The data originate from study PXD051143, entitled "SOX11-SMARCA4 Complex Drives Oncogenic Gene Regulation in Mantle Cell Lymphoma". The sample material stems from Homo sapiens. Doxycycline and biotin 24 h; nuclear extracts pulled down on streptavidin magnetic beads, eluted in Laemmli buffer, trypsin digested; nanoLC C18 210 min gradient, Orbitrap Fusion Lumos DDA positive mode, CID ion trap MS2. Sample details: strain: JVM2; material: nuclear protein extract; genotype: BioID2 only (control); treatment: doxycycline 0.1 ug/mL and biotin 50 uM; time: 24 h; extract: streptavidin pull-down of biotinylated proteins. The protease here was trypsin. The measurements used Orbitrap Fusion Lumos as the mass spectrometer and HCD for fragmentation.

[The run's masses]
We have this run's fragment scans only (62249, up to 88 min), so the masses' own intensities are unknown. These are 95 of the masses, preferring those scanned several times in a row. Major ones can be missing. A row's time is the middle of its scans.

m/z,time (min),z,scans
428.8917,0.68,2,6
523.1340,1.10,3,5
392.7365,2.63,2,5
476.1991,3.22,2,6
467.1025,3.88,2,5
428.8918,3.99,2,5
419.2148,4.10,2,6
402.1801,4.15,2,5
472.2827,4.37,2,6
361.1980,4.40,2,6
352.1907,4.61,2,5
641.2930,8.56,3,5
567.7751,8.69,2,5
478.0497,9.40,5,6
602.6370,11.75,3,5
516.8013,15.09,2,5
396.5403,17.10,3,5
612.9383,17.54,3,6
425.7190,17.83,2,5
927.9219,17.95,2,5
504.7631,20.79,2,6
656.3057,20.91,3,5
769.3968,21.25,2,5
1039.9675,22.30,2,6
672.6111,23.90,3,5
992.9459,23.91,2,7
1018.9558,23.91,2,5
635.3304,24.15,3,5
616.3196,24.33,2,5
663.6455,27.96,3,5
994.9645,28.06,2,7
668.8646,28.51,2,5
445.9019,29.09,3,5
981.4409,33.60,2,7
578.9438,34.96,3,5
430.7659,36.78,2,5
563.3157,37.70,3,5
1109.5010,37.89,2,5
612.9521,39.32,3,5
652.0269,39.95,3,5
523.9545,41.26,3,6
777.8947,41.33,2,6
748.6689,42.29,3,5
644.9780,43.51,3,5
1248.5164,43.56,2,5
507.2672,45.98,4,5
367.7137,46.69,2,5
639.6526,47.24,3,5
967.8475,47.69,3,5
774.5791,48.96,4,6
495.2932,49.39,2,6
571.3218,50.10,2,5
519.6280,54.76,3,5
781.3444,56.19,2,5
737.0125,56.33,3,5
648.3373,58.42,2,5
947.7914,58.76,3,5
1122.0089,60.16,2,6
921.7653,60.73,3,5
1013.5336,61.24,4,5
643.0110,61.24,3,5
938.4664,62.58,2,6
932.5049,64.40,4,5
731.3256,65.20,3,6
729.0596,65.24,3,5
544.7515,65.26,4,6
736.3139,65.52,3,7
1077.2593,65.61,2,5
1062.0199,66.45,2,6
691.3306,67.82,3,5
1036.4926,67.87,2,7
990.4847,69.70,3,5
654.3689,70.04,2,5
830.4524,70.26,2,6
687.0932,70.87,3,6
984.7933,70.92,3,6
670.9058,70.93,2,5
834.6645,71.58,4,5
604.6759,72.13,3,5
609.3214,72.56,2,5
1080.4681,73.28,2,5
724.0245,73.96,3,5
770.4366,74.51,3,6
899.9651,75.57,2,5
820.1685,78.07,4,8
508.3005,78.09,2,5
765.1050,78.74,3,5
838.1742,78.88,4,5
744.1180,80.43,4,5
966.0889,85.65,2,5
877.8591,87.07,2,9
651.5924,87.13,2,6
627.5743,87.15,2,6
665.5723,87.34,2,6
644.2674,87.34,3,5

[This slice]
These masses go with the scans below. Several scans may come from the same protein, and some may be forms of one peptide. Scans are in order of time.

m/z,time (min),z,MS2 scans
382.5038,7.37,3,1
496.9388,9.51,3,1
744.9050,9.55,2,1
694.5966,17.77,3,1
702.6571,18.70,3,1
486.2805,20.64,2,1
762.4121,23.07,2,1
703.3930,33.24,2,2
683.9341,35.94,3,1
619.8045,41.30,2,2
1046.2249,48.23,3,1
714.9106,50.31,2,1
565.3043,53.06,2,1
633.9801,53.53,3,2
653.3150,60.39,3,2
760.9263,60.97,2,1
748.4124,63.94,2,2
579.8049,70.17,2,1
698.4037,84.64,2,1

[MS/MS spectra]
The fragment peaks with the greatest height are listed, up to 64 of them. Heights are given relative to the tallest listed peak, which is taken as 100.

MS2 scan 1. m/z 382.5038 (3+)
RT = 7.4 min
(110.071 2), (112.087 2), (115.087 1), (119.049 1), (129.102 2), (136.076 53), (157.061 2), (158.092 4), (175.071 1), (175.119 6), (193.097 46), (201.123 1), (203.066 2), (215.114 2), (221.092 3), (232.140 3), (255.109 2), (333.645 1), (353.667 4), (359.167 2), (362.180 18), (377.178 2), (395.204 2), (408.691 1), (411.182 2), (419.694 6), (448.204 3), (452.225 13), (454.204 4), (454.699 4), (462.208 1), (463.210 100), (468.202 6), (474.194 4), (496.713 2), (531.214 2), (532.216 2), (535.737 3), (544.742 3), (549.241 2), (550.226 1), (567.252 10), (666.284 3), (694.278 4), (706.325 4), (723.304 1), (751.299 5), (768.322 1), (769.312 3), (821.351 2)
Rank 1: GYSDRDGYGR [confident]
From: RNA-binding motif protein, X chromosome (RBMX, P38159)
Marked peaks:
(110.071 2) unassigned, (112.087 2) Imm-R-NH3, (115.087 1) unassigned, (119.049 1) unassigned, (129.102 2) unassigned, (136.076 53) Imm-Y, (157.061 2) unassigned, (158.092 4) y(1)-NH3, (175.071 1) SD-CO internal, (175.119 6) y(1), (193.097 46) a(2), (201.123 1) unassigned, (203.066 2) SD internal, (215.114 2) y(2)-NH3, (221.092 3) b(2), (232.140 3) y(2), (255.109 2) unassigned, (333.645 1) unassigned, (353.667 4) y(6)-NH3²⁺, (359.167 2) SDR internal, (362.180 18) y(6)²⁺, (377.178 2) unassigned, (395.204 2) y(3), (408.691 1) unassigned, (411.182 2) y(7)-NH3²⁺, (419.694 6) y(7)²⁺, (448.204 3) unassigned, (452.225 13) y(4), (454.204 4) y(8)-H2O²⁺, (454.699 4) y(8)-NH3²⁺, (462.208 1) unassigned, (463.210 100) y(8)²⁺, (468.202 6) unassigned, (474.194 4) SDRD internal, (496.713 2) unassigned, (531.214 2) unassigned, (532.216 2) unassigned, (535.737 3) y(9)-H2O²⁺, (544.742 3) y(9)²⁺, (549.241 2) y(5)-H2O, (550.226 1) y(5)-NH3, (567.252 10) y(5), (666.284 3) a(6), (694.278 4) b(6), (706.325 4) y(6)-NH3, (723.304 1) a(7), (751.299 5) b(7), (768.322 1) unassigned, (769.312 3) unassigned, (821.351 2) y(7)-NH3

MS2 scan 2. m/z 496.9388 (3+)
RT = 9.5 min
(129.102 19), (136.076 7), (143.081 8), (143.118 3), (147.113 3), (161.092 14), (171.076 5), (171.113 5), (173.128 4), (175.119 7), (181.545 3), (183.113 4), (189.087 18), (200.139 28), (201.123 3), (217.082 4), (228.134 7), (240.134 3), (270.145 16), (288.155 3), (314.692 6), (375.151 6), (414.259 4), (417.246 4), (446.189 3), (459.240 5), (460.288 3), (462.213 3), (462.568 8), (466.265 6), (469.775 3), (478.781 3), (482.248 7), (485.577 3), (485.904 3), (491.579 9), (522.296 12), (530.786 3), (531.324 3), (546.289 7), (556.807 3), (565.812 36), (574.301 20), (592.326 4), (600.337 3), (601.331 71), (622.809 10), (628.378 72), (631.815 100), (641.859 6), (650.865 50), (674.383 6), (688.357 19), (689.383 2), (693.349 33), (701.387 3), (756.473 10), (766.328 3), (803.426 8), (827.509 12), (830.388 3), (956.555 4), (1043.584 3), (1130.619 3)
Rank 1: STVASSEAKPAATIR [confident]
From: Nuclear factor related to kappa-B-binding protein (NFRKB, Q6P4R8)
Marked peaks:
(129.102 19) unassigned, (136.076 7) unassigned, (143.081 8) AA internal, (143.118 3) VA-CO internal, (147.113 3) unassigned, (161.092 14) a(2), (171.076 5) b(2)-H2O, (171.113 5) VA internal, (173.128 4) TV-CO internal, (175.119 7) y(1), (181.545 3) unassigned, (183.113 4) TV-H2O internal, (189.087 18) b(2), (200.139 28) AK internal, (201.123 3) TV internal, (217.082 4) SE internal, (228.134 7) unassigned, (240.134 3) PAA internal, (270.145 16) b(3)-H2O, (288.155 3) b(3), (314.692 6) y(6)²⁺, (375.151 6) ASSE internal, (414.259 4) y(8)²⁺, (417.246 4) unassigned, (446.189 3) unassigned, (459.240 5) unassigned, (460.288 3) y(4), (462.213 3) unassigned, (462.568 8) unassigned, (466.265 6) unassigned, (469.775 3) y(9)-H2O²⁺, (478.781 3) y(9)²⁺, (482.248 7) unassigned, (485.577 3) unassigned, (485.904 3) unassigned, (491.579 9) unassigned, (522.296 12) y(10)²⁺, (530.786 3) unassigned, (531.324 3) y(5), (546.289 7) unassigned, (556.807 3) y(11)-H2O²⁺, (565.812 36) y(11)²⁺, (574.301 20) unassigned, (592.326 4) y(12)-H2O²⁺, (600.337 3) unassigned, (601.331 71) y(12)²⁺, (622.809 10) unassigned, (628.378 72) y(6), (631.815 100) unassigned, (641.859 6) y(13)-H2O²⁺, (650.865 50) y(13)²⁺, (674.383 6) unassigned, (688.357 19) unassigned, (689.383 2) unassigned, (693.349 33) unassigned, (701.387 3) y(14)²⁺, (756.473 10) y(7), (766.328 3) unassigned, (803.426 8) unassigned, (827.509 12) y(8), (830.388 3) unassigned, (956.555 4) y(9), (1043.584 3) y(10), (1130.619 3) y(11)

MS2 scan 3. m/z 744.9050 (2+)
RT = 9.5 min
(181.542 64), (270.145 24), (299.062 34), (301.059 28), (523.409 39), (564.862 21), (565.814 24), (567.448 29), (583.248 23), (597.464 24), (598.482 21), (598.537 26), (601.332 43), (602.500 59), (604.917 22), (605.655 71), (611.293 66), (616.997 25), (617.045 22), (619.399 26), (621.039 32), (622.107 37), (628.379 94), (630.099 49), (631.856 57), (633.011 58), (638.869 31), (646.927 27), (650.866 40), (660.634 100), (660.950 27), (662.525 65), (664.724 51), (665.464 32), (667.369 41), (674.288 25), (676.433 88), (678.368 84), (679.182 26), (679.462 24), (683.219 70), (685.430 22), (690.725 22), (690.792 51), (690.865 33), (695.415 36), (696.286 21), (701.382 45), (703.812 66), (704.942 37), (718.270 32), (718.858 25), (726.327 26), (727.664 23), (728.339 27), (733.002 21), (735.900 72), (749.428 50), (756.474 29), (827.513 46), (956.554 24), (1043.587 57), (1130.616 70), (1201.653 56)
Same neutral mass as scan 2, in a different charge state and at about the same time. Shared peaks include that scan's y(7), y(8), y(9), y(10), y(11), y(11)²⁺, y(12)²⁺ and y(13)²⁺.
Rank 1: STVASSEAKPAATIR [confident]
From: Nuclear factor related to kappa-B-binding protein (NFRKB, Q6P4R8)
Marked peaks:
(181.542 64) unassigned, (270.145 24) b(3)-H2O, (299.062 34) unassigned, (301.059 28) unassigned, (523.409 39) unassigned, (564.862 21) unassigned, (565.814 24) y(11)²⁺, (567.448 29) unassigned, (583.248 23) unassigned, (597.464 24) unassigned, (598.482 21) unassigned, (598.537 26) unassigned, (601.332 43) y(12)²⁺, (602.500 59) unassigned, (604.917 22) unassigned, (605.655 71) unassigned, (611.293 66) unassigned, (616.997 25) unassigned, (617.045 22) unassigned, (619.399 26) unassigned, (621.039 32) unassigned, (622.107 37) unassigned, (628.379 94) y(6), (630.099 49) unassigned, (631.856 57) unassigned, (633.011 58) unassigned, (638.869 31) unassigned, (646.927 27) unassigned, (650.866 40) y(13)²⁺, (660.634 100) unassigned, (660.950 27) unassigned, (662.525 65) unassigned, (664.724 51) unassigned, (665.464 32) unassigned, (667.369 41) unassigned, (674.288 25) unassigned, (676.433 88) unassigned, (678.368 84) unassigned, (679.182 26) unassigned, (679.462 24) unassigned, (683.219 70) unassigned, (685.430 22) unassigned, (690.725 22) unassigned, (690.792 51) unassigned, (690.865 33) unassigned, (695.415 36) unassigned, (696.286 21) unassigned, (701.382 45) unassigned, (703.812 66) unassigned, (704.942 37) unassigned, (718.270 32) unassigned, (718.858 25) unassigned, (726.327 26) unassigned, (727.664 23) unassigned, (728.339 27) unassigned, (733.002 21) unassigned, (735.900 72) precursor-H2O²⁺, (749.428 50) unassigned, (756.474 29) y(7), (827.513 46) y(8), (956.554 24) y(9), (1043.587 57) y(10), (1130.616 70) y(11), (1201.653 56) y(12)

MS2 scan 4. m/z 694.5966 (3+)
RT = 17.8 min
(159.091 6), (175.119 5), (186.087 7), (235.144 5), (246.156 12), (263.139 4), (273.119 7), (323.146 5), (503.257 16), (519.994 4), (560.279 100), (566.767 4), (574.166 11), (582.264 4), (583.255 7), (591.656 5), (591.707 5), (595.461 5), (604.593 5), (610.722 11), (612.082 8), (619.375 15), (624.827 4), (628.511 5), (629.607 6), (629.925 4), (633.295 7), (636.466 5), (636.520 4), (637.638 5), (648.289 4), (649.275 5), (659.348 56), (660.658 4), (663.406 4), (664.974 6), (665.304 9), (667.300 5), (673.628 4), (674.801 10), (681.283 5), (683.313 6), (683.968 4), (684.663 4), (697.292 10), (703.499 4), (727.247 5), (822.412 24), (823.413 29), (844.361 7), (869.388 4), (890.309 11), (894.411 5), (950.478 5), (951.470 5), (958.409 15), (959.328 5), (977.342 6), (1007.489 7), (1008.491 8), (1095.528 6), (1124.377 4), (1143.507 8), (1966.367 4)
Rank 1: GGHMDDGGYSM(+15.99)NFNM(+15.99)SSSR [probable]
From: RNA-binding motif protein, X chromosome (RBMX, P38159) (or a close relative)
Marked peaks:
(159.091 6) unassigned, (175.119 5) y(1), (186.087 7) unassigned, (235.144 5) unassigned, (246.156 12) unassigned, (263.139 4) unassigned, (273.119 7) unassigned, (323.146 5) unassigned, (503.257 16) unassigned, (519.994 4) unassigned, (560.279 100) unassigned, (566.767 4) unassigned, (574.166 11) unassigned, (582.264 4) unassigned, (583.255 7) y(5), (591.656 5) unassigned, (591.707 5) unassigned, (595.461 5) unassigned, (604.593 5) unassigned, (610.722 11) unassigned, (612.082 8) unassigned, (619.375 15) unassigned, (624.827 4) unassigned, (628.511 5) unassigned, (629.607 6) unassigned, (629.925 4) unassigned, (633.295 7) y(6)-CH4SO, (636.466 5) unassigned, (636.520 4) unassigned, (637.638 5) unassigned, (648.289 4) unassigned, (649.275 5) unassigned, (659.348 56) unassigned, (660.658 4) unassigned, (663.406 4) unassigned, (664.974 6) unassigned, (665.304 9) unassigned, (667.300 5) unassigned, (673.628 4) unassigned, (674.801 10) unassigned, (681.283 5) unassigned, (683.313 6) unassigned, (683.968 4) unassigned, (684.663 4) unassigned, (697.292 10) y(6), (703.499 4) unassigned, (727.247 5) b(8), (822.412 24) unassigned, (823.413 29) unassigned, (844.361 7) y(7), (869.388 4) unassigned, (890.309 11) b(9), (894.411 5) y(8)-CH4SO, (950.478 5) unassigned, (951.470 5) unassigned, (958.409 15) y(8), (959.328 5) b(10)-H2O, (977.342 6) b(10), (1007.489 7) unassigned, (1008.491 8) unassigned, (1095.528 6) unassigned, (1124.377 4) b(11), (1143.507 8) unassigned, (1966.367 4) unassigned

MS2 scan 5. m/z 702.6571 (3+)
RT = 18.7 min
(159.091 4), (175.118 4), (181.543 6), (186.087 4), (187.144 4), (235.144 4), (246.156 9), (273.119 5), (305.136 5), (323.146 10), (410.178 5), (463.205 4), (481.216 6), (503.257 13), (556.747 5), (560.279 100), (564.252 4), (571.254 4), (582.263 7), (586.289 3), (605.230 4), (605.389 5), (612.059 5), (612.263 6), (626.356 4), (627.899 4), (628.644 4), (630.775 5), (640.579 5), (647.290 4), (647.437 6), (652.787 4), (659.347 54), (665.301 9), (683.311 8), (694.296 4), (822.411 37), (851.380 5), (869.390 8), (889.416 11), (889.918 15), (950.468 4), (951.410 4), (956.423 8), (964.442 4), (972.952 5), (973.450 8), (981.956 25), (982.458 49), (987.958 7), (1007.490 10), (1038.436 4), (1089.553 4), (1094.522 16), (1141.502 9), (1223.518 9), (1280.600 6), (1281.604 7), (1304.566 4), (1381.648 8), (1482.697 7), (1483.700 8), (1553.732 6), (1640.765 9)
Rank 1: unknown

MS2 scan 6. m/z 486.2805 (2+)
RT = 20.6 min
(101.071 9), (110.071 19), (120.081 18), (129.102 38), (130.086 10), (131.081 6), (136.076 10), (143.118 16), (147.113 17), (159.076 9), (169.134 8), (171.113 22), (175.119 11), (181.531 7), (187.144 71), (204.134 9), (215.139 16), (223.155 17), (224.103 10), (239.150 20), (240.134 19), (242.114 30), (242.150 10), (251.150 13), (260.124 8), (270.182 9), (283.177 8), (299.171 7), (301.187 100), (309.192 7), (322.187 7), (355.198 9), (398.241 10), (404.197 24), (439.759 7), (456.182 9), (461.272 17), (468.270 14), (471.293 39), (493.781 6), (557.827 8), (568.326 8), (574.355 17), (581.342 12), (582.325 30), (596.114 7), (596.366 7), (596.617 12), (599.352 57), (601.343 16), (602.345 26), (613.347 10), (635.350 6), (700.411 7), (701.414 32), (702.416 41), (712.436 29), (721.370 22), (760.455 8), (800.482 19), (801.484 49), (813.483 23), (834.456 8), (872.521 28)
Rank 1: GTTIQGLPGK [confident]
From: BRCA2-interacting transcriptional repressor EMSY (EMSY, Q7Z589)
Marked peaks:
(101.071 9) Imm-Q, (110.071 19) unassigned, (120.081 18) unassigned, (129.102 38) y(1)-H2O, (130.086 10) y(1)-NH3, (131.081 6) a(2), (136.076 10) unassigned, (143.118 16) unassigned, (147.113 17) y(1), (159.076 9) b(2), (169.134 8) unassigned, (171.113 22) unassigned, (175.119 11) unassigned, (181.531 7) unassigned, (187.144 71) unassigned, (204.134 9) y(2), (215.139 16) unassigned, (223.155 17) unassigned, (224.103 10) unassigned, (239.150 20) unassigned, (240.134 19) unassigned, (242.114 30) b(3)-H2O, (242.150 10) unassigned, (251.150 13) unassigned, (260.124 8) b(3), (270.182 9) unassigned, (283.177 8) y(3)-H2O, (299.171 7) IQG internal, (301.187 100) y(3), (309.192 7) unassigned, (322.187 7) unassigned, (355.198 9) b(4)-H2O, (398.241 10) y(8)-H2O²⁺, (404.197 24) unassigned, (439.759 7) unassigned, (456.182 9) unassigned, (461.272 17) unassigned, (468.270 14) unassigned, (471.293 39) y(5), (493.781 6) unassigned, (557.827 8) unassigned, (568.326 8) unassigned, (574.355 17) unassigned, (581.342 12) unassigned, (582.325 30) y(6)-NH3, (596.114 7) unassigned, (596.366 7) unassigned, (596.617 12) unassigned, (599.352 57) y(6), (601.343 16) unassigned, (602.345 26) unassigned, (613.347 10) unassigned, (635.350 6) unassigned, (700.411 7) unassigned, (701.414 32) unassigned, (702.416 41) unassigned, (712.436 29) y(7), (721.370 22) unassigned, (760.455 8) unassigned, (800.482 19) unassigned, (801.484 49) unassigned, (813.483 23) y(8), (834.456 8) unassigned, (872.521 28) unassigned

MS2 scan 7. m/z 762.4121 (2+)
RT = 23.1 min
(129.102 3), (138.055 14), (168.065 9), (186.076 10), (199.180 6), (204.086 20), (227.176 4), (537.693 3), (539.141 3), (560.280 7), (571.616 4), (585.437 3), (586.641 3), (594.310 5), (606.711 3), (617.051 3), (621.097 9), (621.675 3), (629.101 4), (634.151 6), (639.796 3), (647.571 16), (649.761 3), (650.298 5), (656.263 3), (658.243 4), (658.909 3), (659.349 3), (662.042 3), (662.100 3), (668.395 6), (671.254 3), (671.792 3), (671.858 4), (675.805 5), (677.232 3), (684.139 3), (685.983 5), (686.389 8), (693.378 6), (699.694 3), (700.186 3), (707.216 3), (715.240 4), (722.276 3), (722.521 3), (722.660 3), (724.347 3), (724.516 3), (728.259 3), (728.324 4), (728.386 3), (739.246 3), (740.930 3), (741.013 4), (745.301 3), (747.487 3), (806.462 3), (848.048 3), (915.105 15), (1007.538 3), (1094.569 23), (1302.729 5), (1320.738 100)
Rank 1: IISSNIVSGTTTK plus O-linked sugar of composition HexNAc1 (+203.079 Da), site not determined [probable]
From: BRCA2-interacting transcriptional repressor EMSY (EMSY, Q7Z589)
Marked peaks:
(129.102 3) y(1)-H2O, (138.055 14) oxonium HexNAc fragment, (168.065 9) oxonium HexNAc-2H2O, (186.076 10) oxonium HexNAc-H2O, (199.180 6) a(2), (204.086 20) oxonium HexNAc, (227.176 4) b(2), (537.693 3) unassigned, (539.141 3) unassigned, (560.280 7) unassigned, (571.616 4) unassigned, (585.437 3) unassigned, (586.641 3) unassigned, (594.310 5) y(6), (606.711 3) unassigned, (617.051 3) unassigned, (621.097 9) unassigned, (621.675 3) unassigned, (629.101 4) unassigned, (634.151 6) unassigned, (639.796 3) unassigned, (647.571 16) unassigned, (649.761 3) unassigned, (650.298 5) unassigned, (656.263 3) unassigned, (658.243 4) unassigned, (658.909 3) unassigned, (659.349 3) unassigned, (662.042 3) unassigned, (662.100 3) unassigned, (668.395 6) unassigned, (671.254 3) unassigned, (671.792 3) unassigned, (671.858 4) unassigned, (675.805 5) unassigned, (677.232 3) unassigned, (684.139 3) unassigned, (685.983 5) unassigned, (686.389 8) unassigned, (693.378 6) y(7), (699.694 3) unassigned, (700.186 3) unassigned, (707.216 3) unassigned, (715.240 4) unassigned, (722.276 3) unassigned, (722.521 3) unassigned, (722.660 3) unassigned, (724.347 3) unassigned, (724.516 3) unassigned, (728.259 3) unassigned, (728.324 4) unassigned, (728.386 3) unassigned, (739.246 3) unassigned, (740.930 3) unassigned, (741.013 4) unassigned, (745.301 3) unassigned, (747.487 3) unassigned, (806.462 3) y(8), (848.048 3) unassigned, (915.105 15) unassigned, (1007.538 3) y(10), (1094.569 23) y(11), (1302.729 5) unassigned, (1320.738 100) Y0

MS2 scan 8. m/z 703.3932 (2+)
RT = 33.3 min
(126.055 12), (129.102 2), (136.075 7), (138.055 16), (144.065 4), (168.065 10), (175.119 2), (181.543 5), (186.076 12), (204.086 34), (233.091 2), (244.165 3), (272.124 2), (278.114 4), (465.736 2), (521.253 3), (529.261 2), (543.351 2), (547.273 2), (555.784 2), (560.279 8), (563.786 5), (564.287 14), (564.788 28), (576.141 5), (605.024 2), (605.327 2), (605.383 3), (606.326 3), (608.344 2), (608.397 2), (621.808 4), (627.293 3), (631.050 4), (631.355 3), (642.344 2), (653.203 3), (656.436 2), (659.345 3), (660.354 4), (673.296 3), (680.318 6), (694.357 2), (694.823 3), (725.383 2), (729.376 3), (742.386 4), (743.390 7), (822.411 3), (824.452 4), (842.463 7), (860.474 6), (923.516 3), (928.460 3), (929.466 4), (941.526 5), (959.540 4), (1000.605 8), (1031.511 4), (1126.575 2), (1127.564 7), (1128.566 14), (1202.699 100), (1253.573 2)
Rank 1: TTSGSIITVVPK plus O-linked sugar of composition HexNAc1 (+203.079 Da), site not determined [probable]
From: BRCA2-interacting transcriptional repressor EMSY (EMSY, Q7Z589)
Marked peaks:
(126.055 12) unassigned, (129.102 2) y(1)-H2O, (136.075 7) unassigned, (138.055 16) oxonium HexNAc fragment, (144.065 4) oxonium HexNAc fragment, (168.065 10) oxonium HexNAc-2H2O, (175.119 2) unassigned, (181.543 5) unassigned, (186.076 12) oxonium HexNAc-H2O, (204.086 34) oxonium HexNAc, (233.091 2) unassigned, (244.165 3) y(2), (272.124 2) b(3)-H2O, (278.114 4) unassigned, (465.736 2) unassigned, (521.253 3) unassigned, (529.261 2) b(6)-H2O, (543.351 2) y(5), (547.273 2) b(6), (555.784 2) unassigned, (560.279 8) unassigned, (563.786 5) unassigned, (564.287 14) unassigned, (564.788 28) unassigned, (576.141 5) unassigned, (605.024 2) unassigned, (605.327 2) unassigned, (605.383 3) unassigned, (606.326 3) unassigned, (608.344 2) unassigned, (608.397 2) unassigned, (621.808 4) unassigned, (627.293 3) unassigned, (631.050 4) unassigned, (631.355 3) unassigned, (642.344 2) b(7)-H2O, (653.203 3) unassigned, (656.436 2) y(6), (659.345 3) unassigned, (660.354 4) b(7), (673.296 3) unassigned, (680.318 6) unassigned, (694.357 2) unassigned, (694.823 3) unassigned, (725.383 2) unassigned, (729.376 3) unassigned, (742.386 4) unassigned, (743.390 7) b(8)-H2O, (822.411 3) unassigned, (824.452 4) unassigned, (842.463 7) b(9)-H2O, (860.474 6) b(9), (923.516 3) unassigned, (928.460 3) unassigned, (929.466 4) unassigned, (941.526 5) b(10)-H2O, (959.540 4) b(10), (1000.605 8) y(10), (1031.511 4) unassigned, (1126.575 2) unassigned, (1127.564 7) unassigned, (1128.566 14) unassigned, (1202.699 100) Y0, (1253.573 2) unassigned

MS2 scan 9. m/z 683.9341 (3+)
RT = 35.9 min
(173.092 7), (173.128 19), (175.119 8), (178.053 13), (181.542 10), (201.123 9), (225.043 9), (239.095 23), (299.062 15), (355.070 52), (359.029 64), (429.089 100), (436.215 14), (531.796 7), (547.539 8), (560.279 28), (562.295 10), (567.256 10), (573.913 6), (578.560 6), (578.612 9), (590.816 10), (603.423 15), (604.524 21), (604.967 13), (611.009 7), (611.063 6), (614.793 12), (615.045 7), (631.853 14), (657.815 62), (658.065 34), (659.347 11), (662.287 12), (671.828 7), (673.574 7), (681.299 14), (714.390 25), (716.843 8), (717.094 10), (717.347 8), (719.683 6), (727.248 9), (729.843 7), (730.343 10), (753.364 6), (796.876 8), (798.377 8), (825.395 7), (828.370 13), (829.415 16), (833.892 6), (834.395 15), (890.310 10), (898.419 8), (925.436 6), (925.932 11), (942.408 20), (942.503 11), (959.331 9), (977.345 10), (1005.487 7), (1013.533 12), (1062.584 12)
Compared with scan 4, the neutral mass is about 31.99 Da lighter. The peaks in common include scan 4's b(8), b(9), b(10) and y(1).
Rank 1: GGHMDDGGYSMNFNMSSSR [probable]
From: RNA-binding motif protein, X chromosome (RBMX, P38159) (or a close relative)
Marked peaks:
(173.092 7) unassigned, (173.128 19) unassigned, (175.119 8) y(1), (178.053 13) unassigned, (181.542 10) unassigned, (201.123 9) unassigned, (225.043 9) unassigned, (239.095 23) unassigned, (299.062 15) unassigned, (355.070 52) unassigned, (359.029 64) unassigned, (429.089 100) unassigned, (436.215 14) y(4), (531.796 7) unassigned, (547.539 8) unassigned, (560.279 28) unassigned, (562.295 10) unassigned, (567.256 10) y(5), (573.913 6) unassigned, (578.560 6) unassigned, (578.612 9) unassigned, (590.816 10) unassigned, (603.423 15) unassigned, (604.524 21) unassigned, (604.967 13) unassigned, (611.009 7) unassigned, (611.063 6) unassigned, (614.793 12) unassigned, (615.045 7) unassigned, (631.853 14) unassigned, (657.815 62) unassigned, (658.065 34) unassigned, (659.347 11) unassigned, (662.287 12) unassigned, (671.828 7) unassigned, (673.574 7) unassigned, (681.299 14) y(6), (714.390 25) unassigned, (716.843 8) unassigned, (717.094 10) unassigned, (717.347 8) unassigned, (719.683 6) unassigned, (727.248 9) b(8), (729.843 7) unassigned, (730.343 10) unassigned, (753.364 6) unassigned, (796.876 8) unassigned, (798.377 8) unassigned, (825.395 7) unassigned, (828.370 13) y(7), (829.415 16) unassigned, (833.892 6) unassigned, (834.395 15) unassigned, (890.310 10) b(9), (898.419 8) unassigned, (925.436 6) unassigned, (925.932 11) unassigned, (942.408 20) y(8), (942.503 11) unassigned, (959.331 9) b(10)-H2O, (977.345 10) b(10), (1005.487 7) unassigned, (1013.533 12) unassigned, (1062.584 12) unassigned

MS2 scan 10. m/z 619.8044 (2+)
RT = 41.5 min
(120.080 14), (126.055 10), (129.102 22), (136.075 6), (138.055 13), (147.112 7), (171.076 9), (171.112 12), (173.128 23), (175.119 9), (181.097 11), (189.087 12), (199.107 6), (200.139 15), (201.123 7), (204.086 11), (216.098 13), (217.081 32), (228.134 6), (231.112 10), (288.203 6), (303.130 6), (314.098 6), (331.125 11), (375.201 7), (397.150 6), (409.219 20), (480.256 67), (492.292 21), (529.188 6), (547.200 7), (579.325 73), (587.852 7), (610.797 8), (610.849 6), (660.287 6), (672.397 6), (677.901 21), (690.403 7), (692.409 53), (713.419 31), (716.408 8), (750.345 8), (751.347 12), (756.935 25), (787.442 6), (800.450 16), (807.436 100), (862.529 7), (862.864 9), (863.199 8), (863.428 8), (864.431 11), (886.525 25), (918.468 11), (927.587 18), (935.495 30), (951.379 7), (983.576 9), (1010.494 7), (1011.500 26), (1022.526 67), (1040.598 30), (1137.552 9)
Rank 1: TDSQDLVASFR [confident]
From: Retinoblastoma-binding protein 5 (RBBP5, Q15291)
Marked peaks:
(120.080 14) Imm-F, (126.055 10) unassigned, (129.102 22) unassigned, (136.075 6) unassigned, (138.055 13) unassigned, (147.112 7) unassigned, (171.076 9) unassigned, (171.112 12) VA internal, (173.128 23) unassigned, (175.119 9) y(1), (181.097 11) unassigned, (189.087 12) a(2), (199.107 6) unassigned, (200.139 15) unassigned, (201.123 7) unassigned, (204.086 11) unassigned, (216.098 13) SQ internal, (217.081 32) b(2), (228.134 6) unassigned, (231.112 10) unassigned, (288.203 6) unassigned, (303.130 6) unassigned, (314.098 6) unassigned, (331.125 11) DSQ internal, (375.201 7) unassigned, (397.150 6) unassigned, (409.219 20) y(3), (480.256 67) y(4), (492.292 21) unassigned, (529.188 6) b(5)-H2O, (547.200 7) b(5), (579.325 73) y(5), (587.852 7) unassigned, (610.797 8) precursor-H2O²⁺, (610.849 6) unassigned, (660.287 6) b(6), (672.397 6) unassigned, (677.901 21) unassigned, (690.403 7) unassigned, (692.409 53) y(6), (713.419 31) unassigned, (716.408 8) unassigned, (750.345 8) unassigned, (751.347 12) unassigned, (756.935 25) unassigned, (787.442 6) unassigned, (800.450 16) unassigned, (807.436 100) y(7), (862.529 7) unassigned, (862.864 9) unassigned, (863.199 8) unassigned, (863.428 8) unassigned, (864.431 11) unassigned, (886.525 25) unassigned, (918.468 11) y(8)-NH3, (927.587 18) unassigned, (935.495 30) y(8), (951.379 7) unassigned, (983.576 9) unassigned, (1010.494 7) unassigned, (1011.500 26) unassigned, (1022.526 67) y(9), (1040.598 30) unassigned, (1137.552 9) y(10)

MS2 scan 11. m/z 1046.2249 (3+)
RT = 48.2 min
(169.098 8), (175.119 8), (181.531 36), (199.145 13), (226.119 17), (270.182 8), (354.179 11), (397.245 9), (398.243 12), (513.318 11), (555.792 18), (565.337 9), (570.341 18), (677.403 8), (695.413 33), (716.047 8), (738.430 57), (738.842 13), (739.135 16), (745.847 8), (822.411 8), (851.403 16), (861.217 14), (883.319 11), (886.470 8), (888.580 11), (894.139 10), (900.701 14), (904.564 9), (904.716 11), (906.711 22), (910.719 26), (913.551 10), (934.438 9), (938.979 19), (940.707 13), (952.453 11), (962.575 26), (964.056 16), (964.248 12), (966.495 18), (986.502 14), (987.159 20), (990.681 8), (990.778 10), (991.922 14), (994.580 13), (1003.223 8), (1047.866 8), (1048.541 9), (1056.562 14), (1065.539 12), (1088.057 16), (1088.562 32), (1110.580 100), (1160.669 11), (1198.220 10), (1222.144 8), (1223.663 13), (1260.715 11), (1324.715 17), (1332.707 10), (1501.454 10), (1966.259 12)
Rank 1: VVAQPSLPAVPQQSGGPAQTLPQM(+15.99)PAGPQIR [probable]
From: Nuclear factor related to kappa-B-binding protein (NFRKB, Q6P4R8)
Marked peaks:
(169.098 8) unassigned, (175.119 8) y(1), (181.531 36) unassigned, (199.145 13) b(2), (226.119 17) GPA internal, (270.182 8) b(3), (354.179 11) PQQ internal, (397.245 9) unassigned, (398.243 12) b(4), (513.318 11) y(4), (555.792 18) y(10)²⁺, (565.337 9) PSLPAV internal, (570.341 18) y(5), (677.403 8) b(7)-H2O, (695.413 33) b(7), (716.047 8) unassigned, (738.430 57) y(7), (738.842 13) unassigned, (739.135 16) unassigned, (745.847 8) unassigned, (822.411 8) unassigned, (851.403 16) unassigned, (861.217 14) unassigned, (883.319 11) unassigned, (886.470 8) unassigned, (888.580 11) unassigned, (894.139 10) unassigned, (900.701 14) unassigned, (904.564 9) unassigned, (904.716 11) unassigned, (906.711 22) unassigned, (910.719 26) unassigned, (913.551 10) unassigned, (934.438 9) unassigned, (938.979 19) unassigned, (940.707 13) unassigned, (952.453 11) unassigned, (962.575 26) b(10), (964.056 16) unassigned, (964.248 12) unassigned, (966.495 18) y(19)-H2O²⁺, (986.502 14) unassigned, (987.159 20) unassigned, (990.681 8) unassigned, (990.778 10) unassigned, (991.922 14) unassigned, (994.580 13) unassigned, (1003.223 8) unassigned, (1047.866 8) unassigned, (1048.541 9) unassigned, (1056.562 14) unassigned, (1065.539 12) unassigned, (1088.057 16) y(21)²⁺, (1088.562 32) y(21)²⁺ M+1, (1110.580 100) y(10), (1160.669 11) unassigned, (1198.220 10) unassigned, (1222.144 8) unassigned, (1223.663 13) y(11), (1260.715 11) y(12)-CH4SO, (1324.715 17) y(12), (1332.707 10) unassigned, (1501.454 10) unassigned, (1966.259 12) unassigned

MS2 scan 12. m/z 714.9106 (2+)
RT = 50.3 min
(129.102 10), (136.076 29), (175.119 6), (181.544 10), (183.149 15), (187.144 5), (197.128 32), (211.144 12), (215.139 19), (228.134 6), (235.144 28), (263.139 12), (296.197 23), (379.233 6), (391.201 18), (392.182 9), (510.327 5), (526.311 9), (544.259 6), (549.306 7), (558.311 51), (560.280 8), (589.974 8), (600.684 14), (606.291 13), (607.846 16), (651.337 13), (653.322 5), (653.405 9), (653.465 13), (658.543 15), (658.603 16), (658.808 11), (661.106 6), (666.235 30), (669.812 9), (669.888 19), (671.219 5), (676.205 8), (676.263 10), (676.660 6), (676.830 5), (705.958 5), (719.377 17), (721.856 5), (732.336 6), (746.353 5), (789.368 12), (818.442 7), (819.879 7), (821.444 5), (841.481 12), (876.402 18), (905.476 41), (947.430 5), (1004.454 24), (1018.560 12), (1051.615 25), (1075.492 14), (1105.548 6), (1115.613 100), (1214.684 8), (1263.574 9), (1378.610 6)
Rank 1: ITVPLSVISQPM(+15.99)K [confident]
From: Nuclear factor related to kappa-B-binding protein (NFRKB, Q6P4R8)
Marked peaks:
(129.102 10) y(1)-H2O, (136.076 29) unassigned, (175.119 6) unassigned, (181.544 10) unassigned, (183.149 15) PL-CO internal, (187.144 5) a(2), (197.128 32) b(2)-H2O, (211.144 12) PL internal, (215.139 19) b(2), (228.134 6) unassigned, (235.144 28) unassigned, (263.139 12) unassigned, (296.197 23) b(3)-H2O, (379.233 6) unassigned, (391.201 18) y(3), (392.182 9) unassigned, (510.327 5) PLSVI internal, (526.311 9) y(10)-CH4SO²⁺, (544.259 6) unassigned, (549.306 7) y(10)-H2O²⁺, (558.311 51) y(10)²⁺, (560.280 8) unassigned, (589.974 8) unassigned, (600.684 14) unassigned, (606.291 13) y(5), (607.846 16) y(11)²⁺, (651.337 13) unassigned, (653.322 5) unassigned, (653.405 9) unassigned, (653.465 13) unassigned, (658.543 15) unassigned, (658.603 16) unassigned, (658.808 11) unassigned, (661.106 6) unassigned, (666.235 30) unassigned, (669.812 9) unassigned, (669.888 19) unassigned, (671.219 5) unassigned, (676.205 8) unassigned, (676.263 10) unassigned, (676.660 6) unassigned, (676.830 5) unassigned, (705.958 5) unassigned, (719.377 17) y(6), (721.856 5) unassigned, (732.336 6) unassigned, (746.353 5) unassigned, (789.368 12) unassigned, (818.442 7) y(7), (819.879 7) unassigned, (821.444 5) unassigned, (841.481 12) y(8)-CH4SO, (876.402 18) unassigned, (905.476 41) y(8), (947.430 5) unassigned, (1004.454 24) unassigned, (1018.560 12) y(9), (1051.615 25) y(10)-CH4SO, (1075.492 14) unassigned, (1105.548 6) unassigned, (1115.613 100) y(10), (1214.684 8) y(11), (1263.574 9) unassigned, (1378.610 6) unassigned

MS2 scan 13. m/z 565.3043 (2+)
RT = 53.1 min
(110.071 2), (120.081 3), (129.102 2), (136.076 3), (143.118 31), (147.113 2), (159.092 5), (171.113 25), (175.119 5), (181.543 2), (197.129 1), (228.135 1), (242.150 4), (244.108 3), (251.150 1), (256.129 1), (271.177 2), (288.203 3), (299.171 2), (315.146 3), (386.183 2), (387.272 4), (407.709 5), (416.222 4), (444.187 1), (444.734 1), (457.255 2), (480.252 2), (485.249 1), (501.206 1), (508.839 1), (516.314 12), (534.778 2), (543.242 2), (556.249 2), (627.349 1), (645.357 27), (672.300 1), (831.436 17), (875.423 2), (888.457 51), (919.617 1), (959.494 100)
Rank 1: AVAGWEEVLR [confident]
From: ATP-dependent RNA helicase DHX30 (DHX30, Q7L2E3)
Marked peaks:
(110.071 2) unassigned, (120.081 3) unassigned, (129.102 2) unassigned, (136.076 3) unassigned, (143.118 31) a(2), (147.113 2) unassigned, (159.092 5) Imm-W, (171.113 25) b(2), (175.119 5) y(1), (181.543 2) unassigned, (197.129 1) unassigned, (228.135 1) VAG internal, (242.150 4) b(3), (244.108 3) GW internal, (251.150 1) unassigned, (256.129 1) unassigned, (271.177 2) y(2)-NH3, (288.203 3) y(2), (299.171 2) b(4), (315.146 3) AGW internal, (386.183 2) unassigned, (387.272 4) y(3), (407.709 5) y(6)-NH3²⁺, (416.222 4) y(6)²⁺, (444.187 1) AGWE internal, (444.734 1) y(7)²⁺, (457.255 2) a(5), (480.252 2) y(8)²⁺, (485.249 1) b(5), (501.206 1) unassigned, (508.839 1) unassigned, (516.314 12) y(4), (534.778 2) unassigned, (543.242 2) unassigned, (556.249 2) unassigned, (627.349 1) y(5)-H2O, (645.357 27) y(5), (672.300 1) unassigned, (831.436 17) y(6), (875.423 2) unassigned, (888.457 51) y(7), (919.617 1) unassigned, (959.494 100) y(8)

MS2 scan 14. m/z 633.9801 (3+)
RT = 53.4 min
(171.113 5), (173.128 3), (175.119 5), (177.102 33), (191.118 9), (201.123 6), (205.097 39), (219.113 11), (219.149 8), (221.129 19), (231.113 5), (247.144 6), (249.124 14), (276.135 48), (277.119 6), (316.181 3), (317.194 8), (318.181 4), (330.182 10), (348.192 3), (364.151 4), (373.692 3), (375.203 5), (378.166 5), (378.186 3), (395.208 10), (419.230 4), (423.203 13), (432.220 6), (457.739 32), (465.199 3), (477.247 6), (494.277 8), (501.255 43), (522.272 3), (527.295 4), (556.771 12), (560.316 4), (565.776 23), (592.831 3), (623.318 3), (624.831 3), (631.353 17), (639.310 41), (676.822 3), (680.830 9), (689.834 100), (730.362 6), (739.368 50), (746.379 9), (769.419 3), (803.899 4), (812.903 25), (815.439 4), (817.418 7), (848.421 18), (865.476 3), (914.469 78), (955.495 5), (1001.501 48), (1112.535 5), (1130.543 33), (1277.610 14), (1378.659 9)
Rank 1: GFAFVTFESPADAKDAAR [confident]
From: RNA-binding motif protein, X chromosome (RBMX, P38159) (or a close relative)
Marked peaks:
(171.113 5) unassigned, (173.128 3) VT-CO internal, (175.119 5) y(1), (177.102 33) a(2), (191.118 9) FA-CO internal, (201.123 6) VT internal, (205.097 39) b(2), (219.113 11) FA internal, (219.149 8) FV-CO internal, (221.129 19) TF-CO internal, (231.113 5) TF-H2O internal, (247.144 6) FV internal, (249.124 14) TF internal, (276.135 48) b(3), (277.119 6) FE internal, (316.181 3) y(6)²⁺, (317.194 8) y(3), (318.181 4) AFV internal, (330.182 10) FVT-H2O internal, (348.192 3) FVT internal, (364.151 4) FES internal, (373.692 3) y(7)²⁺, (375.203 5) unassigned, (378.166 5) TFE internal, (378.186 3) unassigned, (395.208 10) a(4), (419.230 4) AFVT internal, (423.203 13) b(4), (432.220 6) y(4), (457.739 32) y(9)²⁺, (465.199 3) TFES internal, (477.247 6) unassigned, (494.277 8) a(5), (501.255 43) y(10)²⁺, (522.272 3) b(5), (527.295 4) unassigned, (556.771 12) y(11)-H2O²⁺, (560.316 4) y(5), (565.776 23) y(11)²⁺, (592.831 3) unassigned, (623.318 3) b(6), (624.831 3) unassigned, (631.353 17) y(6), (639.310 41) y(12)²⁺, (676.822 3) unassigned, (680.830 9) y(13)-H2O²⁺, (689.834 100) y(13)²⁺, (730.362 6) y(14)-H2O²⁺, (739.368 50) y(14)²⁺, (746.379 9) y(7), (769.419 3) unassigned, (803.899 4) y(15)-H2O²⁺, (812.903 25) y(15)²⁺, (815.439 4) unassigned, (817.418 7) y(8), (848.421 18) y(16)²⁺, (865.476 3) unassigned, (914.469 78) y(9), (955.495 5) unassigned, (1001.501 48) y(10), (1112.535 5) y(11)-H2O, (1130.543 33) y(11), (1277.610 14) y(12), (1378.659 9) y(13)

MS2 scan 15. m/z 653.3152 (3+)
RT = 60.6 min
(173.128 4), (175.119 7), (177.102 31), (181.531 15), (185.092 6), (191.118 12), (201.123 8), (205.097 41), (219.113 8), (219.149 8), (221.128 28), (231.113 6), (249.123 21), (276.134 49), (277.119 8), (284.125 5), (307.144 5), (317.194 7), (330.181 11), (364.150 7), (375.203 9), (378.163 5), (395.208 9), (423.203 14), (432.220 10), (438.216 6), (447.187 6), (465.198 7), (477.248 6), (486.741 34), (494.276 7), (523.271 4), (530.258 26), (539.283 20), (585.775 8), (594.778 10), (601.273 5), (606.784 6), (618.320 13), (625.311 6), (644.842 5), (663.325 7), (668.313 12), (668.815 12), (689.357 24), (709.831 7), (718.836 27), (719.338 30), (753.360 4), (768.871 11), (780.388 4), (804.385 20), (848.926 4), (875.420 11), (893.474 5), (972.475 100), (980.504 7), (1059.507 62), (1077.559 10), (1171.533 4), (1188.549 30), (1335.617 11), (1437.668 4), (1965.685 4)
Against scan 14, this peptide measures about 58.01 Da heavier. Shared peaks include that scan's b(2), b(3), b(4), y(1), y(3) and y(4). Shifted by that mass: scan 14's y(5) to 618.32, y(6) to 689.36, y(7) to 804.39, y(8) to 875.42, y(9) to 972.48.
Rank 1: GFAFVTFESPADAK(+58.01)DAAR [likely]
From: RNA-binding motif protein, X chromosome (RBMX, P38159) (or a close relative), if the peptide is right
Marked peaks:
(173.128 4) VT-CO internal, (175.119 7) y(1), (177.102 31) a(2), (181.531 15) unassigned, (185.092 6) SP internal, (191.118 12) FA-CO internal, (201.123 8) VT internal, (205.097 41) b(2), (219.113 8) FA internal, (219.149 8) unassigned, (221.128 28) TF-CO internal, (231.113 6) TF-H2O internal, (249.123 21) TF internal, (276.134 49) b(3), (277.119 8) FE internal, (284.125 5) PAD internal, (307.144 5) unassigned, (317.194 7) y(3), (330.181 11) unassigned, (364.150 7) FES internal, (375.203 9) unassigned, (378.163 5) TFE internal, (395.208 9) a(4), (423.203 14) b(4), (432.220 10) y(4), (438.216 6) y(8)²⁺, (447.187 6) unassigned, (465.198 7) TFES internal, (477.248 6) unassigned, (486.741 34) y(9)²⁺, (494.276 7) unassigned, (523.271 4) unassigned, (530.258 26) y(10)²⁺, (539.283 20) unassigned, (585.775 8) y(11)-H2O²⁺, (594.778 10) y(11)²⁺, (601.273 5) unassigned, (606.784 6) unassigned, (618.320 13) y(5), (625.311 6) unassigned, (644.842 5) unassigned, (663.325 7) unassigned, (668.313 12) y(12)²⁺, (668.815 12) y(12)²⁺ M+1, (689.357 24) y(6), (709.831 7) y(13)-H2O²⁺, (718.836 27) y(13)²⁺, (719.338 30) y(13)²⁺ M+1, (753.360 4) unassigned, (768.871 11) unassigned, (780.388 4) unassigned, (804.385 20) y(7), (848.926 4) unassigned, (875.420 11) y(8), (893.474 5) unassigned, (972.475 100) y(9), (980.504 7) unassigned, (1059.507 62) y(10), (1077.559 10) unassigned, (1171.533 4) y(11)-NH3, (1188.549 30) y(11), (1335.617 11) y(12), (1437.668 4) unassigned, (1965.685 4) unassigned

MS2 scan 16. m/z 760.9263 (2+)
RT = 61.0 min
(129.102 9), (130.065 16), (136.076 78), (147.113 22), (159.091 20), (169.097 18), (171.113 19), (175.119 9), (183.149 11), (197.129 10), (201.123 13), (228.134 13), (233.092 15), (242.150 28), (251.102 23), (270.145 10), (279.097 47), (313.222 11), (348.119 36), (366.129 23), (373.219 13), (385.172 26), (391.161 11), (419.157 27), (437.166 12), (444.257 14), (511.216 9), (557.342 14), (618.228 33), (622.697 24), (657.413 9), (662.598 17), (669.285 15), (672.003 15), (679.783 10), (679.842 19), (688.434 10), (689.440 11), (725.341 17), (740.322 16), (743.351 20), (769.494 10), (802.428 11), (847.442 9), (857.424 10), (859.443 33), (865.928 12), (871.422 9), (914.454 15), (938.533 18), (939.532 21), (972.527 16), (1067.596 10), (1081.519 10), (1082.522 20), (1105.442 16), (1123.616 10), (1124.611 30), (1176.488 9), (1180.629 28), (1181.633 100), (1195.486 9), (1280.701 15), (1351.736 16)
Rank 1: VAAVGGQSYLSSILR [probable]
From: Phosphofurin acidic cluster sorting protein 1 (PACS1, Q6VY07)
Marked peaks:
(129.102 9) unassigned, (130.065 16) unassigned, (136.076 78) Imm-Y, (147.113 22) unassigned, (159.091 20) unassigned, (169.097 18) unassigned, (171.113 19) b(2), (175.119 9) y(1), (183.149 11) unassigned, (197.129 10) unassigned, (201.123 13) unassigned, (228.134 13) unassigned, (233.092 15) unassigned, (242.150 28) b(3), (251.102 23) unassigned, (270.145 10) unassigned, (279.097 47) unassigned, (313.222 11) unassigned, (348.119 36) unassigned, (366.129 23) unassigned, (373.219 13) unassigned, (385.172 26) unassigned, (391.161 11) unassigned, (419.157 27) unassigned, (437.166 12) unassigned, (444.257 14) unassigned, (511.216 9) unassigned, (557.342 14) y(5)-H2O, (618.228 33) unassigned, (622.697 24) unassigned, (657.413 9) unassigned, (662.598 17) unassigned, (669.285 15) unassigned, (672.003 15) unassigned, (679.783 10) unassigned, (679.842 19) unassigned, (688.434 10) y(6), (689.440 11) unassigned, (725.341 17) unassigned, (740.322 16) unassigned, (743.351 20) unassigned, (769.494 10) unassigned, (802.428 11) unassigned, (847.442 9) unassigned, (857.424 10) unassigned, (859.443 33) unassigned, (865.928 12) unassigned, (871.422 9) unassigned, (914.454 15) unassigned, (938.533 18) y(8), (939.532 21) y(8) M+1, (972.527 16) unassigned, (1067.596 10) unassigned, (1081.519 10) unassigned, (1082.522 20) unassigned, (1105.442 16) unassigned, (1123.616 10) y(10), (1124.611 30) unassigned, (1176.488 9) unassigned, (1180.629 28) y(11), (1181.633 100) unassigned, (1195.486 9) unassigned, (1280.701 15) unassigned, (1351.736 16) unassigned

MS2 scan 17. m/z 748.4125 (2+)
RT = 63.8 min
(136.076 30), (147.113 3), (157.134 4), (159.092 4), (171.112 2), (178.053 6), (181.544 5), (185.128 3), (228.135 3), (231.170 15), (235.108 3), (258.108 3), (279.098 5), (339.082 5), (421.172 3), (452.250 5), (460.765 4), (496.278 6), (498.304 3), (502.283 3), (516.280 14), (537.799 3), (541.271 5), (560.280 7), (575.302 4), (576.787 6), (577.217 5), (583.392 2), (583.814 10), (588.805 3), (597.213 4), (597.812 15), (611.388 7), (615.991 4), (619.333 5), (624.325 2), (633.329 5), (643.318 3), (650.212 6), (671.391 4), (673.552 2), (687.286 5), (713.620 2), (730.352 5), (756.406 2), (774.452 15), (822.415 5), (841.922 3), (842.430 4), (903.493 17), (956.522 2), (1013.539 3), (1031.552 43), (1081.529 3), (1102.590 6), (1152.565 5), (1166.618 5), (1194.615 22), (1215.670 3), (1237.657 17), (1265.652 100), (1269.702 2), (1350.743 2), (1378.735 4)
Rank 1: IRDLLYEQYAIV [confident]
From: Cleavage and polyadenylation specificity factor subunit 2 (CPSF2, Q9P2I0)
Marked peaks:
(136.076 30) Imm-Y, (147.113 3) unassigned, (157.134 4) AI-CO internal, (159.092 4) unassigned, (171.112 2) unassigned, (178.053 6) unassigned, (181.544 5) unassigned, (185.128 3) AI internal, (228.135 3) unassigned, (231.170 15) y(2), (235.108 3) YA internal, (258.108 3) EQ internal, (279.098 5) unassigned, (339.082 5) unassigned, (421.172 3) YEQ internal, (452.250 5) b(7)²⁺, (460.765 4) unassigned, (496.278 6) unassigned, (498.304 3) b(4), (502.283 3) unassigned, (516.280 14) b(8)²⁺, (537.799 3) unassigned, (541.271 5) unassigned, (560.280 7) unassigned, (575.302 4) unassigned, (576.787 6) unassigned, (577.217 5) unassigned, (583.392 2) a(5), (583.814 10) unassigned, (588.805 3) b(9)-H2O²⁺, (597.213 4) unassigned, (597.812 15) b(9)²⁺, (611.388 7) b(5), (615.991 4) unassigned, (619.333 5) unassigned, (624.325 2) b(10)-H2O²⁺, (633.329 5) b(10)²⁺, (643.318 3) unassigned, (650.212 6) unassigned, (671.391 4) unassigned, (673.552 2) unassigned, (687.286 5) unassigned, (713.620 2) unassigned, (730.352 5) unassigned, (756.406 2) unassigned, (774.452 15) b(6), (822.415 5) unassigned, (841.922 3) unassigned, (842.430 4) unassigned, (903.493 17) b(7), (956.522 2) unassigned, (1013.539 3) b(8)-H2O, (1031.552 43) b(8), (1081.529 3) unassigned, (1102.590 6) unassigned, (1152.565 5) unassigned, (1166.618 5) a(9), (1194.615 22) b(9), (1215.670 3) unassigned, (1237.657 17) a(10), (1265.652 100) b(10), (1269.702 2) unassigned, (1350.743 2) a(11), (1378.735 4) b(11)

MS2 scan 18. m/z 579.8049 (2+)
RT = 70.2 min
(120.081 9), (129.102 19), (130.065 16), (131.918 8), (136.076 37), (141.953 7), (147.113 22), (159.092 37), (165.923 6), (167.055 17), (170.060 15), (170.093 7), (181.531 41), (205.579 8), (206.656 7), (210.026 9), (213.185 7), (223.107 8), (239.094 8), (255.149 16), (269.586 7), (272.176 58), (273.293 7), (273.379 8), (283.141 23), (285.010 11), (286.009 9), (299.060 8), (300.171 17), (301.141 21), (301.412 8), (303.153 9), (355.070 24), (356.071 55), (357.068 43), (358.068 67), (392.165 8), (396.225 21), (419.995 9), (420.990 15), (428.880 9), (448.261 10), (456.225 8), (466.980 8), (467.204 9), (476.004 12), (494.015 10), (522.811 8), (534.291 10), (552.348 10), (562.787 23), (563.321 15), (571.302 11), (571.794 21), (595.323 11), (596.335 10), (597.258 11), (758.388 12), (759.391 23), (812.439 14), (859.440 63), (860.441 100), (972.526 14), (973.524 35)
Rank 1: WLTYFMAVK [confident]
From: ATP-dependent RNA helicase DHX30 (DHX30, Q7L2E3)
Marked peaks:
(120.081 9) Imm-F, (129.102 19) y(1)-H2O, (130.065 16) unassigned, (131.918 8) unassigned, (136.076 37) Imm-Y, (141.953 7) unassigned, (147.113 22) y(1), (159.092 37) Imm-W, (165.923 6) unassigned, (167.055 17) unassigned, (170.060 15) unassigned, (170.093 7) unassigned, (181.531 41) unassigned, (205.579 8) unassigned, (206.656 7) unassigned, (210.026 9) unassigned, (213.185 7) unassigned, (223.107 8) unassigned, (239.094 8) unassigned, (255.149 16) unassigned, (269.586 7) unassigned, (272.176 58) a(2), (273.293 7) unassigned, (273.379 8) unassigned, (283.141 23) unassigned, (285.010 11) unassigned, (286.009 9) unassigned, (299.060 8) unassigned, (300.171 17) b(2), (301.141 21) unassigned, (301.412 8) unassigned, (303.153 9) unassigned, (355.070 24) unassigned, (356.071 55) unassigned, (357.068 43) unassigned, (358.068 67) unassigned, (392.165 8) unassigned, (396.225 21) unassigned, (419.995 9) unassigned, (420.990 15) unassigned, (428.880 9) unassigned, (448.261 10) y(4), (456.225 8) unassigned, (466.980 8) unassigned, (467.204 9) unassigned, (476.004 12) unassigned, (494.015 10) unassigned, (522.811 8) unassigned, (534.291 10) unassigned, (552.348 10) unassigned, (562.787 23) unassigned, (563.321 15) unassigned, (571.302 11) precursor-NH3²⁺, (571.794 21) unassigned, (595.323 11) y(5), (596.335 10) unassigned, (597.258 11) unassigned, (758.388 12) y(6), (759.391 23) unassigned, (812.439 14) unassigned, (859.440 63) y(7), (860.441 100) unassigned, (972.526 14) y(8), (973.524 35) unassigned

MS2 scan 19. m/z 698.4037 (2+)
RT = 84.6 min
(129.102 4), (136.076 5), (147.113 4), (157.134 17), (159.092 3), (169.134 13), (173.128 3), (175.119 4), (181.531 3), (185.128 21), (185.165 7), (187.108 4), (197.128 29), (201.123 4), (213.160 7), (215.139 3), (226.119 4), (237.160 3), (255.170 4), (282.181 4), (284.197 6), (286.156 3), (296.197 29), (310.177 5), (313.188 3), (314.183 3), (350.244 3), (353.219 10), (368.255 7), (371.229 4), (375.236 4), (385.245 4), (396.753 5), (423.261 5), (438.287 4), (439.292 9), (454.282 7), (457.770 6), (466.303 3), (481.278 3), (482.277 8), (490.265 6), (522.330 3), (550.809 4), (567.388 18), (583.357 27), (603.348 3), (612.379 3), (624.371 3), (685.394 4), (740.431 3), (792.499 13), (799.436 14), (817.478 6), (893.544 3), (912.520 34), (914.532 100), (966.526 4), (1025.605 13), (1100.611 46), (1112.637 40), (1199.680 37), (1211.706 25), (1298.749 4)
Rank 1: PVVWPTLLDLSR [confident]
From: BRCA2-interacting transcriptional repressor EMSY (EMSY, Q7Z589)
Marked peaks:
(129.102 4) unassigned, (136.076 5) unassigned, (147.113 4) unassigned, (157.134 17) unassigned, (159.092 3) Imm-W, (169.134 13) a(2), (173.128 3) LS-CO internal, (175.119 4) y(1), (181.531 3) unassigned, (185.128 21) unassigned, (185.165 7) unassigned, (187.108 4) unassigned, (197.128 29) b(2), (201.123 4) LS internal, (213.160 7) unassigned, (215.139 3) TL internal, (226.119 4) unassigned, (237.160 3) unassigned, (255.170 4) unassigned, (282.181 4) unassigned, (284.197 6) unassigned, (286.156 3) VW internal, (296.197 29) b(3), (310.177 5) unassigned, (313.188 3) unassigned, (314.183 3) unassigned, (350.244 3) unassigned, (353.219 10) unassigned, (368.255 7) unassigned, (371.229 4) unassigned, (375.236 4) y(3), (385.245 4) unassigned, (396.753 5) unassigned, (423.261 5) unassigned, (438.287 4) unassigned, (439.292 9) unassigned, (454.282 7) a(4), (457.770 6) y(8)²⁺, (466.303 3) unassigned, (481.278 3) unassigned, (482.277 8) b(4), (490.265 6) y(4), (522.330 3) unassigned, (550.809 4) y(9)²⁺, (567.388 18) unassigned, (583.357 27) unassigned, (603.348 3) y(5), (612.379 3) unassigned, (624.371 3) unassigned, (685.394 4) unassigned, (740.431 3) unassigned, (792.499 13) unassigned, (799.436 14) unassigned, (817.478 6) y(7), (893.544 3) unassigned, (912.520 34) unassigned, (914.532 100) y(8), (966.526 4) unassigned, (1025.605 13) unassigned, (1100.611 46) y(9), (1112.637 40) unassigned, (1199.680 37) y(10), (1211.706 25) unassigned, (1298.749 4) y(11)

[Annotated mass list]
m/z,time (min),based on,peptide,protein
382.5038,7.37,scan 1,GYSDRDGYGR,RBMX
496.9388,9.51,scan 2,STVASSEAKPAATIR,NFRKB
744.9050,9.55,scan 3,STVASSEAKPAATIR,NFRKB
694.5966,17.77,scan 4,GGHMDDGGYSM(+15.99)NFNM(+15.99)SSSR,RBMX (or a close relative)
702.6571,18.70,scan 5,not assigned,-
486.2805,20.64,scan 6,GTTIQGLPGK,EMSY
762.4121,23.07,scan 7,"IISSNIVSGTTTK, carrying O-linked sugar of composition HexNAc1 (+203.079 Da) at an undetermined site",EMSY
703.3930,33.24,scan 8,TTSGSIITVVPK + O-linked sugar of composition HexNAc1 (+203.079 Da) (site open),EMSY
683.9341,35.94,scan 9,GGHMDDGGYSMNFNMSSSR,RBMX (or a close relative)
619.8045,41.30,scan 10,TDSQDLVASFR,RBBP5
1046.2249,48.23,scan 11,VVAQPSLPAVPQQSGGPAQTLPQM(+15.99)PAGPQIR,NFRKB
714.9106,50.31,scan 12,ITVPLSVISQPM(+15.99)K,NFRKB
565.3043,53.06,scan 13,AVAGWEEVLR,DHX30
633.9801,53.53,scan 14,GFAFVTFESPADAKDAAR,RBMX (or a close relative)
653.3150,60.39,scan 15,GFAFVTFESPADAK(+58.01)DAAR (uncertain),"RBMX (or a close relative), if the peptide is right"
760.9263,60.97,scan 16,VAAVGGQSYLSSILR,PACS1
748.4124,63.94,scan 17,IRDLLYEQYAIV,CPSF2
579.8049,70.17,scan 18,WLTYFMAVK,DHX30
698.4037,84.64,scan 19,PVVWPTLLDLSR,EMSY

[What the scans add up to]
- Scans 1, 4, 9 and 14: 3 peptides of RNA-binding motif protein, X chromosome (RBMX, P38159). These scans cover residues 50-67, 126-144 and 259-268 of its 391 residues. 2 of the peptides could also come from a close relative. Scan 15 may belong here too.
- Scans 2, 3, 11 and 12: 3 peptides of Nuclear factor related to kappa-B-binding protein (NFRKB, Q6P4R8). These scans cover residues 807-837, 1075-1089 and 1184-1196 of its 1299 residues.
- Scans 6, 7, 8 and 19: 4 peptides of BRCA2-interacting transcriptional repressor EMSY (EMSY, Q7Z589). These scans cover residues 2-13, 534-545, 554-566 and 588-597 of its 1322 residues.
- Scans 13 and 18: 2 peptides of ATP-dependent RNA helicase DHX30 (DHX30, Q7L2E3). These scans cover residues 942-951 and 1073-1081 of its 1194 residues.